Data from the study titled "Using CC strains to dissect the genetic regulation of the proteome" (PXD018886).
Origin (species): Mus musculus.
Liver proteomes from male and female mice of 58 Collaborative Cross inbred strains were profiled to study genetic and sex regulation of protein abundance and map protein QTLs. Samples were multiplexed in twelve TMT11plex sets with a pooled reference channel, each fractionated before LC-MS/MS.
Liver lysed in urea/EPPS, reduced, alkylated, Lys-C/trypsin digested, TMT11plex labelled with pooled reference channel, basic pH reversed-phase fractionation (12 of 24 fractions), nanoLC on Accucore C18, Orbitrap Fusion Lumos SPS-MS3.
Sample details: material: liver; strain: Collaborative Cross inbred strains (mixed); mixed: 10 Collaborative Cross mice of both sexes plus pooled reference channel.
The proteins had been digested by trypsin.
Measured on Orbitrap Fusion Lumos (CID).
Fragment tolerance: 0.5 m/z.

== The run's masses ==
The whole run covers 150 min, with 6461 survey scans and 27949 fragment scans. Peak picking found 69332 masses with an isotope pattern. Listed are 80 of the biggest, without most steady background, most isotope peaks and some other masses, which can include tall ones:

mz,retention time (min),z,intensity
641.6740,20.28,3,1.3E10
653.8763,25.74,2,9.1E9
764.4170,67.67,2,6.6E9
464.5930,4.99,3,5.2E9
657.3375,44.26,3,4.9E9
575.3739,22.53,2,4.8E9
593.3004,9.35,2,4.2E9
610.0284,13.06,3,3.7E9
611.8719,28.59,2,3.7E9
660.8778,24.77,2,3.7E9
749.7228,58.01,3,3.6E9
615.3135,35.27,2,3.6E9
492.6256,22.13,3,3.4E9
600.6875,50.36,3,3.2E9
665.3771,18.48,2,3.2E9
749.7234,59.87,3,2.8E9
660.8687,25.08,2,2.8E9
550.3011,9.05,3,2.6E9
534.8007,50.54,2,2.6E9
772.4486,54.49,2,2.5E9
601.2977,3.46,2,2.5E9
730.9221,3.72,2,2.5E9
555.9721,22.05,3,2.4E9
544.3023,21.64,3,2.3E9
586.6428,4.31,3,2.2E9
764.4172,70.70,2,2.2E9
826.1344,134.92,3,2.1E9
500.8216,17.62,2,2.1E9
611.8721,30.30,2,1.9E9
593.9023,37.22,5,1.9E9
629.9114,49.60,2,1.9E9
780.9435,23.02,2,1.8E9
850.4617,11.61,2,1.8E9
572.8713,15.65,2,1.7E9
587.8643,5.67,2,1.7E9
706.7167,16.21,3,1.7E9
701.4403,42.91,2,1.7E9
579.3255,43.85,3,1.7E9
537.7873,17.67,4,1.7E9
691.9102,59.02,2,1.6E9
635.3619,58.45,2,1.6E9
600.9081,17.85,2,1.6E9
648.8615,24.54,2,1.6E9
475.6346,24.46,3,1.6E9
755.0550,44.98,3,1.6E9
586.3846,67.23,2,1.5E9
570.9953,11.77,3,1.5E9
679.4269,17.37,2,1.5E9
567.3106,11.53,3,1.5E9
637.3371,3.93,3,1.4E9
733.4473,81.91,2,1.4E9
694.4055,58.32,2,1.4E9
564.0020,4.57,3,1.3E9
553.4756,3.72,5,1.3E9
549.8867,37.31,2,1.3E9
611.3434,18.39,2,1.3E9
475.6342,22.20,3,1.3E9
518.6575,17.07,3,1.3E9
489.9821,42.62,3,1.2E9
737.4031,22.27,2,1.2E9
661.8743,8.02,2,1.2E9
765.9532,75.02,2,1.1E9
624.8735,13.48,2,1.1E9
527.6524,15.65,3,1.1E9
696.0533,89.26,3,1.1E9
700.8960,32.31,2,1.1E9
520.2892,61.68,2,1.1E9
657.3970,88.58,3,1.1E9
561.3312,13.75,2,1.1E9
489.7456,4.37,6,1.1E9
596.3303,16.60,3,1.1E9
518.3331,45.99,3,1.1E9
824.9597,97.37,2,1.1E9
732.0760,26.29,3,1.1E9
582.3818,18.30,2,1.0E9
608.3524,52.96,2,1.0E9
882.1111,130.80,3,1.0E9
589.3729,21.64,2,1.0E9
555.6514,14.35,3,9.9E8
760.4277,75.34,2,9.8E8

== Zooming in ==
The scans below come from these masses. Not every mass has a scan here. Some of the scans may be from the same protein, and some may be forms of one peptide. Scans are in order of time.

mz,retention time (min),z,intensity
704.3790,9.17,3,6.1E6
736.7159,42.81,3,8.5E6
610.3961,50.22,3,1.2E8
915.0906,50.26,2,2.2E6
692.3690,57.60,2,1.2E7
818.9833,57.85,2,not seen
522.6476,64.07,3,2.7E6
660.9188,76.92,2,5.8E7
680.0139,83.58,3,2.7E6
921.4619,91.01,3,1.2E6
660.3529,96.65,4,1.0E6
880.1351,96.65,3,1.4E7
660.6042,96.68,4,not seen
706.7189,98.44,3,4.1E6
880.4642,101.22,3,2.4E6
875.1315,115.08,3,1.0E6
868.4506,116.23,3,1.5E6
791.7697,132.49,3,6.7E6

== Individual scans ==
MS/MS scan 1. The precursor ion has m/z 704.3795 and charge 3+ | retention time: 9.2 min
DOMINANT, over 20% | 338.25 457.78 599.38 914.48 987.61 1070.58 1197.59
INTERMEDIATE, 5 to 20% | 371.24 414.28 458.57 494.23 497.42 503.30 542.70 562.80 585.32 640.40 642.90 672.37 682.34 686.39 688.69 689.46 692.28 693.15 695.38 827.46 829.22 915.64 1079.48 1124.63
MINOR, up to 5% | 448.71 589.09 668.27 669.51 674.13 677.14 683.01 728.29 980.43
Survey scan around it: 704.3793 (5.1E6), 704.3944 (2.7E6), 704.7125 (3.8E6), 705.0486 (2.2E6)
Plausible peptides:
#1 [+229.1629]-DSAPQVC[+57.0215]PIPPEQSK[+229.1629] | high, 90%
From: Serine/threonine-protein kinase MRCK beta (Cdc42bpb, Q7TT50)
Fragment matches:
  457.78 y6^2
  494.23 b7^2
  503.30 b3
  542.70 b8^2
  562.80 y8^2
  599.38 b9^2
  642.90 y9^2
  692.28 y10^2
  728.29 b5
  827.46 b6
  914.48 y6
  915.64 y6 13C
  987.61 b7
  1124.63 y8
  1197.59 b9

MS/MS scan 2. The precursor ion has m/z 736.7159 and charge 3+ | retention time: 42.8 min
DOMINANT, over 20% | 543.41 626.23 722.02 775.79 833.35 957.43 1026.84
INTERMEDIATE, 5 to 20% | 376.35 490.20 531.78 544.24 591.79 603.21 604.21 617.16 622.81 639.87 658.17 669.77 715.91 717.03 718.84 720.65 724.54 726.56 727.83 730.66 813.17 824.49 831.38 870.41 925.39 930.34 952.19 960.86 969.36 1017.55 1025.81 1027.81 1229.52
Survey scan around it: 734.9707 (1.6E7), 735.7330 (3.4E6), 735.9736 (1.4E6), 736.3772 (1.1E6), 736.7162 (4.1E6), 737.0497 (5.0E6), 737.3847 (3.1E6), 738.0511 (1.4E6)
Plausible peptides:
#1 [+229.1629]-GTGVVTSVPSDSPDDLAALR plus a sodium ion in place of a proton (+21.982 Da), site not determined | low, 40%
#2 something unlisted | low, 60%
From: Leucine--tRNA ligase, cytoplasmic (Lars1, Q8BMJ2), if the peptide is right
Fragment matches:
  543.41 y5
  626.23 b11^2
  639.87 y12^2
  658.17 y6
  669.77 b12^2
  718.84 b13^2
  730.66 precursor-H2O^3
  775.79 b14^2
  831.38 b7
  833.35 b15^2 or y16^2
  870.41 y8
  925.39 b17^2
  930.34 b8
  957.43 y9
  960.86 b18^2
  1017.55 b19^2

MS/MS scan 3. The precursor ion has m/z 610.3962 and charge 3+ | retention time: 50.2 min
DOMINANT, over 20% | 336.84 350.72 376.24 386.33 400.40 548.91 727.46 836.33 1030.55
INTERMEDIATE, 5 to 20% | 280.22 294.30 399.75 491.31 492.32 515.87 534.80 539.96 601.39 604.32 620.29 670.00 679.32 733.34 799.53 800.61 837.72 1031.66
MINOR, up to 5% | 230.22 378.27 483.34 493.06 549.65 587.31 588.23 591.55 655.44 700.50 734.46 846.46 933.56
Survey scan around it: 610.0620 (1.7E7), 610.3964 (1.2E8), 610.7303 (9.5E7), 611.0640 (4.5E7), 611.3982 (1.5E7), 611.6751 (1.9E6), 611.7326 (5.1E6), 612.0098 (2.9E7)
Plausible peptides:
#1 [+229.1629]-K[+229.1629]LVPSLLEDK[+229.1629] | very high, 99%
From: Glycine N-acyltransferase-like protein (Gm4952, Q5FW57)
Fragment matches:
  294.30 b1^2
  350.72 b2^2
  376.24 y1
  400.40 b3^2
  483.34 b5-H2O^2
  491.31 y2
  492.32 b5^2
  515.87 y7^2
  539.96 b6-H2O^2
  548.91 b6^2
  587.31 b1
  604.32 precursor-H2O^3
  620.29 y3
  670.00 b8^2
  700.50 b2
  727.46 b9^2
  733.34 y4
  734.46 y4 13C
  799.53 b3
  800.61 b3 13C
  846.46 y5
  933.56 y6
  1030.55 y7
  1031.66 y7 13C

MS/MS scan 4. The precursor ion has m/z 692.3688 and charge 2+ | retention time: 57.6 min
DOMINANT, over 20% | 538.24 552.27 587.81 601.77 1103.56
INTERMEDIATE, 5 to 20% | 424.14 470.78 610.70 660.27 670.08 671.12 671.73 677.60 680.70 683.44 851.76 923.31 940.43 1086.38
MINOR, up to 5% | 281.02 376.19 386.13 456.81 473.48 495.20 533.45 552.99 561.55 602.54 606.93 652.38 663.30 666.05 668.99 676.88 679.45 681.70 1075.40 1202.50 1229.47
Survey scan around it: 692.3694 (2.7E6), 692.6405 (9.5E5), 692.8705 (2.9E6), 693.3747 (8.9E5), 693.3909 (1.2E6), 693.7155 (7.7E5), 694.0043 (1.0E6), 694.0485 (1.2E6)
Plausible peptides:
#1 [+229.1629]-RFFPYYVY | very high, 99%
From: Proteasome subunit beta type-1 (Psmb1, O09061)
Fragment matches:
  281.02 y2
  386.13 b1
  470.78 b5^2
  533.45 b2
  552.27 b6^2
  601.77 b7^2
  652.38 a3
  663.30 b3-NH3
  683.44 precursor-H2O^2
  923.31 b5-NH3
  940.43 b5
  1103.56 b6
  1202.50 b7

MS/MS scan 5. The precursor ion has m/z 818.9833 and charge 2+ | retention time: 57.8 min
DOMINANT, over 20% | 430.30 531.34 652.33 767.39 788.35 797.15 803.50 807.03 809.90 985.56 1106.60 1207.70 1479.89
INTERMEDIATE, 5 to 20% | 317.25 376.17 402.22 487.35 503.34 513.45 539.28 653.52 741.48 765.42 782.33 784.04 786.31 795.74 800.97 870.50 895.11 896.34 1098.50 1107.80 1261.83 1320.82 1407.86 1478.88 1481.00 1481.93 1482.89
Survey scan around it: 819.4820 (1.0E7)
Plausible peptides:
#1 [+229.1629]-SITPLEDLYK[+229.1629] | very high, 99%
From: Rab GDP dissociation inhibitor beta (Gdi2, Q61598)
Fragment matches:
  317.25 b1
  376.17 y1
  402.22 a2
  430.30 b2
  503.34 a3
  513.45 b3-H2O
  531.34 b3
  539.28 y2
  652.33 y3
  653.52 y3 13C
  741.48 b5
  767.39 y4
  809.90 precursor-H2O^2
  870.50 b6
  896.34 y5
  985.56 b7
  1098.50 b8
  1106.60 y7
  1107.80 y7 13C
  1207.70 y8
  1320.82 y9

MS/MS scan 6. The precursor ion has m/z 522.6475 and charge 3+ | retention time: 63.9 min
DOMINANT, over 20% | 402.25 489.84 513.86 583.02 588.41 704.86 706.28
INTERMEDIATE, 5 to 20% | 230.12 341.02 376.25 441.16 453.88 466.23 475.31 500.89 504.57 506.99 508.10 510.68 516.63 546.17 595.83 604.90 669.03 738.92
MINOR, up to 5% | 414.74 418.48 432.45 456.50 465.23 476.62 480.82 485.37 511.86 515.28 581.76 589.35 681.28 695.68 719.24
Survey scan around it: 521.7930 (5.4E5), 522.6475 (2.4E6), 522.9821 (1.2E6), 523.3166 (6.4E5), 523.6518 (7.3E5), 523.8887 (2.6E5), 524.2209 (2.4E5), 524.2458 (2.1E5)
Plausible peptides:
#1 [+229.1629]-GDLVGGLDIVK[+229.1629] with a sodium ion in place of a proton (+21.982 Da) (unlocalised) | moderate, 80%
#2 something unlisted | very low, 20%
From: Glutaredoxin-3 (Glrx3, Q9CQM9), if the peptide is right
Fragment matches:
  376.25 y1
  402.25 b2
  475.31 y2
  489.84 b8^2
  515.28 b3
  516.63 precursor-H2O^3
  583.02 y9^2
  588.41 y3
  589.35 y3 13C
  595.83 b10^2

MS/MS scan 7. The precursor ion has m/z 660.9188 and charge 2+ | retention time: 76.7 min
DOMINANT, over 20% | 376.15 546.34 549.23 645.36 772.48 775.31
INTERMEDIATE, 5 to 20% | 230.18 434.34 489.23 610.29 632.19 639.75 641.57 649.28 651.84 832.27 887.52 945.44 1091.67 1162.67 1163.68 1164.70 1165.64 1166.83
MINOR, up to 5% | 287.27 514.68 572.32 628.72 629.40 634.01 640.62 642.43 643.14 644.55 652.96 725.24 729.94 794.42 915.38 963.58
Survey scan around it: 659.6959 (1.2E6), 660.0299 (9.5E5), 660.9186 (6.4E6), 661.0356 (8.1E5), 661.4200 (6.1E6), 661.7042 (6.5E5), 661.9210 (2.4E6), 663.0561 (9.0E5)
Plausible peptides:
#1 [+229.1629]-GFDILGIK[+229.1629] | very high, 99%
From: Arginine--tRNA ligase, cytoplasmic (Rars1, Q9D0I9)
Fragment matches:
  287.27 b1
  376.15 y1
  434.34 b2
  489.23 y2
  546.34 y3
  549.23 b3
  651.84 precursor-H2O^2
  772.48 y5
  775.31 b5
  832.27 b6
  887.52 y6
  945.44 b7

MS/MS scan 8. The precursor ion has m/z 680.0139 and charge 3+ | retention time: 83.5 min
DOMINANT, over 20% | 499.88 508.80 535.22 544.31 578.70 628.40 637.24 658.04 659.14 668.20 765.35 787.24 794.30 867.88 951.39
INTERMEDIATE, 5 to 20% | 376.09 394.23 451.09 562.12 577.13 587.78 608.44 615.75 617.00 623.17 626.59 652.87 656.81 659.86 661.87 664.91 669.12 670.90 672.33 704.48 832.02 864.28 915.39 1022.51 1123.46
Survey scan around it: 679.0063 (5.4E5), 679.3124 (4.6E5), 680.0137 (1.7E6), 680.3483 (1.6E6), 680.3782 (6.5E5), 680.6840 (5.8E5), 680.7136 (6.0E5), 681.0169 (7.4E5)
Plausible peptides:
#1 [+229.1629]-TMDPLQTASVQWFER | very high, 99%
From: Adenylosuccinate lyase (Adsl, P54822)
Fragment matches:
  451.09 y3
  499.88 b7-H2O^2
  508.80 b7^2
  535.22 b8-H2O^2
  544.31 b8^2
  562.12 y9^2
  577.13 b3
  578.70 b9-H2O^2
  587.78 b9^2
  626.59 y10^2
  628.40 b10-H2O^2
  637.24 y4
  765.35 y5
  787.24 b5
  794.30 b12^2
  864.28 y6
  867.88 b13^2
  915.39 b6
  951.39 y7
  1022.51 y8
  1123.46 y9

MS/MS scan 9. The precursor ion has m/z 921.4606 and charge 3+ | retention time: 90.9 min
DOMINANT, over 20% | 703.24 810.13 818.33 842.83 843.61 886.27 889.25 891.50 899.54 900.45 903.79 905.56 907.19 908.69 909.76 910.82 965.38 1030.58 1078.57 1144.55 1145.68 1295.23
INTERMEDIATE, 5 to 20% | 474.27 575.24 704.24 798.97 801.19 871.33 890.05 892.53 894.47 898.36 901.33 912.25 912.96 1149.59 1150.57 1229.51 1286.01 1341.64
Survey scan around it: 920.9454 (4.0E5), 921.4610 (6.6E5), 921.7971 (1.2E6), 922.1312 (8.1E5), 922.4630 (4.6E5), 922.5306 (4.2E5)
Plausible peptides:
#1 [+229.1629]-SC[+57.0215]LLGPEGTPVSWALM[+15.9949]DQTGEIR | high, 90%
From: Glycine N-acyltransferase-like protein (Gm4952, Q5FW57)
Fragment matches:
  474.27 y4
  575.24 y5
  703.24 y6
  704.24 y6 13C
  810.13 y14^2
  818.33 y7
  842.83 b14^2
  889.25 y16^2
  899.54 b15^2
  965.38 y8
  1030.58 y19^2 or b17^2
  1078.57 y9
  1144.55 b9
  1149.59 y10
  1150.57 y10 13C

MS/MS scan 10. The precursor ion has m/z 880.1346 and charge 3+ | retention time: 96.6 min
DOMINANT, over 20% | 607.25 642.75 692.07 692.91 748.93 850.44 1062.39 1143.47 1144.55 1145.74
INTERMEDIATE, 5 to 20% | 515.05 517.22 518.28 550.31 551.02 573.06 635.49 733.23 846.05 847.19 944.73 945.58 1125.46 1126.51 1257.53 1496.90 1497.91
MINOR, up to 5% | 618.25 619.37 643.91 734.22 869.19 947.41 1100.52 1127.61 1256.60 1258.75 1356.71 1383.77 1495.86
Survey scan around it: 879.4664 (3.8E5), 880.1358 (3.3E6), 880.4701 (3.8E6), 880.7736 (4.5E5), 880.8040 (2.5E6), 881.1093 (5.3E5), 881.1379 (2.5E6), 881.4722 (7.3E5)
Plausible peptides:
#1 [+229.1629]-NSGM[+15.9949]PPGAAAIAVLPVTLDTPMNR | high, 90%
From: Dihydropteridine reductase (Qdpr, Q8BVI4)
Fragment matches:
  517.22 y4
  550.31 b10^2
  607.25 a4 or b11^2
  642.75 b12^2
  692.07 b13^2
  733.23 y6
  734.22 y6 13C
  947.41 y8
  1125.46 y10-H2O
  1126.51 y10-NH3
  1127.61 y10-NH3 13C
  1143.47 y10
  1256.60 y11
  1495.86 b14

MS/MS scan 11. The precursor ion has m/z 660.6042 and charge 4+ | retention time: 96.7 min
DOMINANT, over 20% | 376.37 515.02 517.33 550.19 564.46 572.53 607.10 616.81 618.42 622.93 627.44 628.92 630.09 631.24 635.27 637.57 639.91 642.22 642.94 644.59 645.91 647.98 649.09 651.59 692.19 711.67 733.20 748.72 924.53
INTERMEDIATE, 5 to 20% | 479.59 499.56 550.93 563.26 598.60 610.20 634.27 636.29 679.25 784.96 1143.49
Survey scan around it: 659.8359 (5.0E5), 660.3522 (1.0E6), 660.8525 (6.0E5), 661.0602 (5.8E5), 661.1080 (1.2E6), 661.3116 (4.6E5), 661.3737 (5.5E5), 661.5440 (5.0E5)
Plausible peptides:
#1 [+229.1629]-NSGM[+15.9949]PPGAAAIAVLPVTLDTPMNR via the M+1 peak | high, 85%
#2 something unlisted | very low, 15%
From: Dihydropteridine reductase (Qdpr, Q8BVI4)
Fragment matches:
  517.33 y4
  572.53 y10^2
  618.42 y5
  628.92 y11^2
  635.27 b4
  636.29 b4 13C
  642.22 b12^2
  692.19 b13^2
  733.20 y6
  748.72 b14^2
  1143.49 y10

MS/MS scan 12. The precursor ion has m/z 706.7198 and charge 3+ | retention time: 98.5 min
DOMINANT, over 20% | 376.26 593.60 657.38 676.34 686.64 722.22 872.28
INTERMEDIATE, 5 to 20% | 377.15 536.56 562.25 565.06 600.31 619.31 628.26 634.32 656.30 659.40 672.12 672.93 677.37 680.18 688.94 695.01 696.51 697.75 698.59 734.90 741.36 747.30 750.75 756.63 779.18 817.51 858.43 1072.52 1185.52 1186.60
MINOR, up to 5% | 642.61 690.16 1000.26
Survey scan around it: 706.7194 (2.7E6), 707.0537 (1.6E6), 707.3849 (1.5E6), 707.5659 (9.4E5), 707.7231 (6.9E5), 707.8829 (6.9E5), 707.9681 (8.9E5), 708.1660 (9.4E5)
Plausible peptides:
#1 [+229.1629]-VDAILC[+57.0215]VAGGWAGGN[+0.9840]AK[+229.1629] | high, 90%
From: Dihydropteridine reductase (Qdpr, Q8BVI4)
Fragment matches:
  376.26 y1
  377.15 y1 13C
  536.56 b8^2
  562.25 y3
  565.06 b9^2
  593.60 b10^2
  619.31 y4
  628.26 b4
  659.40 y5-NH3
  676.34 y5
  677.37 y5 13C
  686.64 b11^2
  722.22 b12^2
  747.30 y6
  750.75 b13^2
  779.18 b14^2
  872.28 b16^2
  1185.52 b10

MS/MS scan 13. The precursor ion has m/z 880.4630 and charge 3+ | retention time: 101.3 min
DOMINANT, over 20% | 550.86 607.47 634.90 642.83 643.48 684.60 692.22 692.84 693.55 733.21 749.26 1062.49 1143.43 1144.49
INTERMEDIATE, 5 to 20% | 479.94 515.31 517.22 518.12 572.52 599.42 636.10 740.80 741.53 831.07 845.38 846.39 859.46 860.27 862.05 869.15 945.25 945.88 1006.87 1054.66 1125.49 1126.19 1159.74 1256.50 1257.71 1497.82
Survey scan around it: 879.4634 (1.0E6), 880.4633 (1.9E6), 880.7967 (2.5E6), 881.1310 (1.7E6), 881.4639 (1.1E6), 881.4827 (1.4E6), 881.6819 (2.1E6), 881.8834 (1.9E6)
Compared with scan 10, the neutral mass is about 0.99 Da heavier. The peaks in common include scan 10's b12^2, b13^2, y4, y10 and y11.
Plausible peptides:
#1 [+229.1629]-N[+0.9840]SGM[+15.9949]PPGAAAIAVLPVTLDTPMNR | moderate, 70%
#2 something unlisted | very low, 30%
From: Dihydropteridine reductase (Qdpr, Q8BVI4), if the peptide is right
Fragment matches:
  517.22 y4
  550.86 b10^2
  572.52 y10^2
  607.47 b11^2
  642.83 b12^2
  692.22 b13^2
  733.21 y6 or b5
  749.26 b14^2
  846.39 y7
  1062.49 b20^2
  1125.49 y10-H2O
  1143.43 y10
  1256.50 y11

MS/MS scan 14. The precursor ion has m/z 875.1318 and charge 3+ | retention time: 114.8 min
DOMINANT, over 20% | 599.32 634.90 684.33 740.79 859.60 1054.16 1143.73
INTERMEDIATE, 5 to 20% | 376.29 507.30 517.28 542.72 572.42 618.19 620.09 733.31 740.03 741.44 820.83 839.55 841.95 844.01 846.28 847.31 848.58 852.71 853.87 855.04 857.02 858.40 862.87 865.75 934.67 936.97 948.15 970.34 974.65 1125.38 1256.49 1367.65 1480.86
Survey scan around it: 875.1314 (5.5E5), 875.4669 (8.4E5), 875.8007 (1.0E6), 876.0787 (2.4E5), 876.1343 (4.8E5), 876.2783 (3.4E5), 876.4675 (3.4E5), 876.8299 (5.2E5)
Against scan 10, this peptide measures about 15.01 Da lighter. Shared peaks include scan 10's y4, y6, y10 and y11. Moved by the same mass, divided by the ion's charge: that scan's b10^2 to 542.72, b12^2 to 634.90, b13^2 to 684.33, b14 to 1480.86.
Plausible peptides:
#1 [+229.1629]-N[+0.9840]SGMPPGAAAIAVLPVTLDTPMNR | moderate, 80%
#2 something unlisted | very low, 20%
From: Dihydropteridine reductase (Qdpr, Q8BVI4), if the peptide is right
Fragment matches:
  507.30 b9^2
  517.28 y4
  542.72 b10^2
  572.42 y10^2
  599.32 b11^2
  618.19 y5
  620.09 b4
  634.90 b12^2
  684.33 b13^2
  733.31 y6
  740.79 b14^2
  841.95 y16^2
  846.28 y7
  936.97 b18-H2O^2
  1054.16 b20^2
  1125.38 y10-H2O
  1143.73 y10
  1256.49 y11
  1367.65 b13
  1480.86 b14

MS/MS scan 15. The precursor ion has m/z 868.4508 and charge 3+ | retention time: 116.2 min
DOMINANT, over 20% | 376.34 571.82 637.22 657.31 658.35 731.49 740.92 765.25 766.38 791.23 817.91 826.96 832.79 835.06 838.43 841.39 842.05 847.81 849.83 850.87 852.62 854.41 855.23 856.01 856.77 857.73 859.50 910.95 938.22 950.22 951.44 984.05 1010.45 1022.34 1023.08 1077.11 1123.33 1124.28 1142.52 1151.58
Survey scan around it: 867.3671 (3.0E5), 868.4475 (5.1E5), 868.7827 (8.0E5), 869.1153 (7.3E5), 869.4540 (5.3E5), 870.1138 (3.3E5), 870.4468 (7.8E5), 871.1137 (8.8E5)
Against scan 8, this peptide measures about 565.31 Da heavier. Shared peaks include scan 8's y4, y5, y7, y8 and y9. Moved by the same mass, divided by the ion's charge: that scan's b3 to 1142.52 (b8 here), b7^2 to 791.23 (b12^2 here), b8^2 to 826.96 (b13^2 here), b12^2 to 1077.11 (b17^2 here).
Plausible peptides:
#1 [+229.1629]-HLMALTMDPLQTASVQWFER | high, 90%
From: Adenylosuccinate lyase (Adsl, P54822)
Fragment matches:
  571.82 b8^2
  637.22 y4
  731.49 y12^2
  740.92 b11^2
  765.25 y5
  766.38 y5 13C
  791.23 b12^2
  826.96 b13^2
  854.41 y14^2
  951.44 y7
  984.05 b16^2
  1022.34 y8
  1077.11 b17^2
  1123.33 y9
  1142.52 b8

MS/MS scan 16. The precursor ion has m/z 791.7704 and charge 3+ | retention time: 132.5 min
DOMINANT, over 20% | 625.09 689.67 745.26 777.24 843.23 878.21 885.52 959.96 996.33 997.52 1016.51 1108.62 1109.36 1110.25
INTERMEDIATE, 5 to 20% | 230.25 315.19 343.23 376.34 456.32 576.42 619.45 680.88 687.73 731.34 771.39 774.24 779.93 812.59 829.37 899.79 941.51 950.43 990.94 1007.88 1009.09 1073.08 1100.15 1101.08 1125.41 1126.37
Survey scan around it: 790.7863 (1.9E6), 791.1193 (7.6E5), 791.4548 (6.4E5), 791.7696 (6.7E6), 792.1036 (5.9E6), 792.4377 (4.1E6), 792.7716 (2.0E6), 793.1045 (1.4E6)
Plausible peptides: not identified

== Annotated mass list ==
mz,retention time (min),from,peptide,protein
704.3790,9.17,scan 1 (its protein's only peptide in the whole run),[+229.1629]-DSAPQVC[+57.0215]PIPPEQSK[+229.1629],Cdc42bpb (rests on one peptide)
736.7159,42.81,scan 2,"[+229.1629]-GTGVVTSVPSDSPDDLAALR, carrying a sodium ion in place of a proton (+21.982 Da) at an undetermined site (only a guess)","Lars1, if the peptide is right"
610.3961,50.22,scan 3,[+229.1629]-K[+229.1629]LVPSLLEDK[+229.1629],Gm4952
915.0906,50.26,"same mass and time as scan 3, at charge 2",[+229.1629]-K[+229.1629]LVPSLLEDK[+229.1629],Gm4952
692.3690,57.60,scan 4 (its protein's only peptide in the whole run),[+229.1629]-RFFPYYVY,Psmb1 (rests on one peptide)
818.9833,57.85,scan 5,[+229.1629]-SITPLEDLYK[+229.1629],Gdi2
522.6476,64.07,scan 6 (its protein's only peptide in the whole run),[+229.1629]-GDLVGGLDIVK[+229.1629] with a sodium ion in place of a proton (+21.982 Da) (unlocalised) (uncertain),"Glrx3, if the peptide is right (rests on one peptide)"
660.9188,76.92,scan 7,[+229.1629]-GFDILGIK[+229.1629],Rars1
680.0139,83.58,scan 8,[+229.1629]-TMDPLQTASVQWFER,Adsl
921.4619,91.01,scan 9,[+229.1629]-SC[+57.0215]LLGPEGTPVSWALM[+15.9949]DQTGEIR,Gm4952
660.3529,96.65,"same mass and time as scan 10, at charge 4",[+229.1629]-NSGM[+15.9949]PPGAAAIAVLPVTLDTPMNR,Qdpr
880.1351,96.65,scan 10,[+229.1629]-NSGM[+15.9949]PPGAAAIAVLPVTLDTPMNR,Qdpr
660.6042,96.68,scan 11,[+229.1629]-NSGM[+15.9949]PPGAAAIAVLPVTLDTPMNR via the M+1 peak,Qdpr
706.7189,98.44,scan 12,[+229.1629]-VDAILC[+57.0215]VAGGWAGGN[+0.9840]AK[+229.1629],Qdpr
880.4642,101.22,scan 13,[+229.1629]-N[+0.9840]SGM[+15.9949]PPGAAAIAVLPVTLDTPMNR (uncertain),"Qdpr, if the peptide is right"
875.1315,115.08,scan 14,[+229.1629]-N[+0.9840]SGMPPGAAAIAVLPVTLDTPMNR (uncertain),"Qdpr, if the peptide is right"
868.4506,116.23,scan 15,[+229.1629]-HLMALTMDPLQTASVQWFER,Adsl
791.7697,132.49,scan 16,unassigned,-

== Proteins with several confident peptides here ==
- Scans 3 and 9: 2 peptides of Glycine N-acyltransferase-like protein (Gm4952, Q5FW57). These scans cover residues 141-150 and 207-229 of its 296 residues.
- Scans 8 and 15: 2 peptides of Adenylosuccinate lyase (Adsl, P54822). These scans cover residues 310-329 of its 484 residues.
- Scans 10, 11 and 12: 2 peptides of Dihydropteridine reductase (Qdpr, Q8BVI4). These scans cover residues 77-93 and 165-188 of its 241 residues. Scans 13 and 14 may belong here too.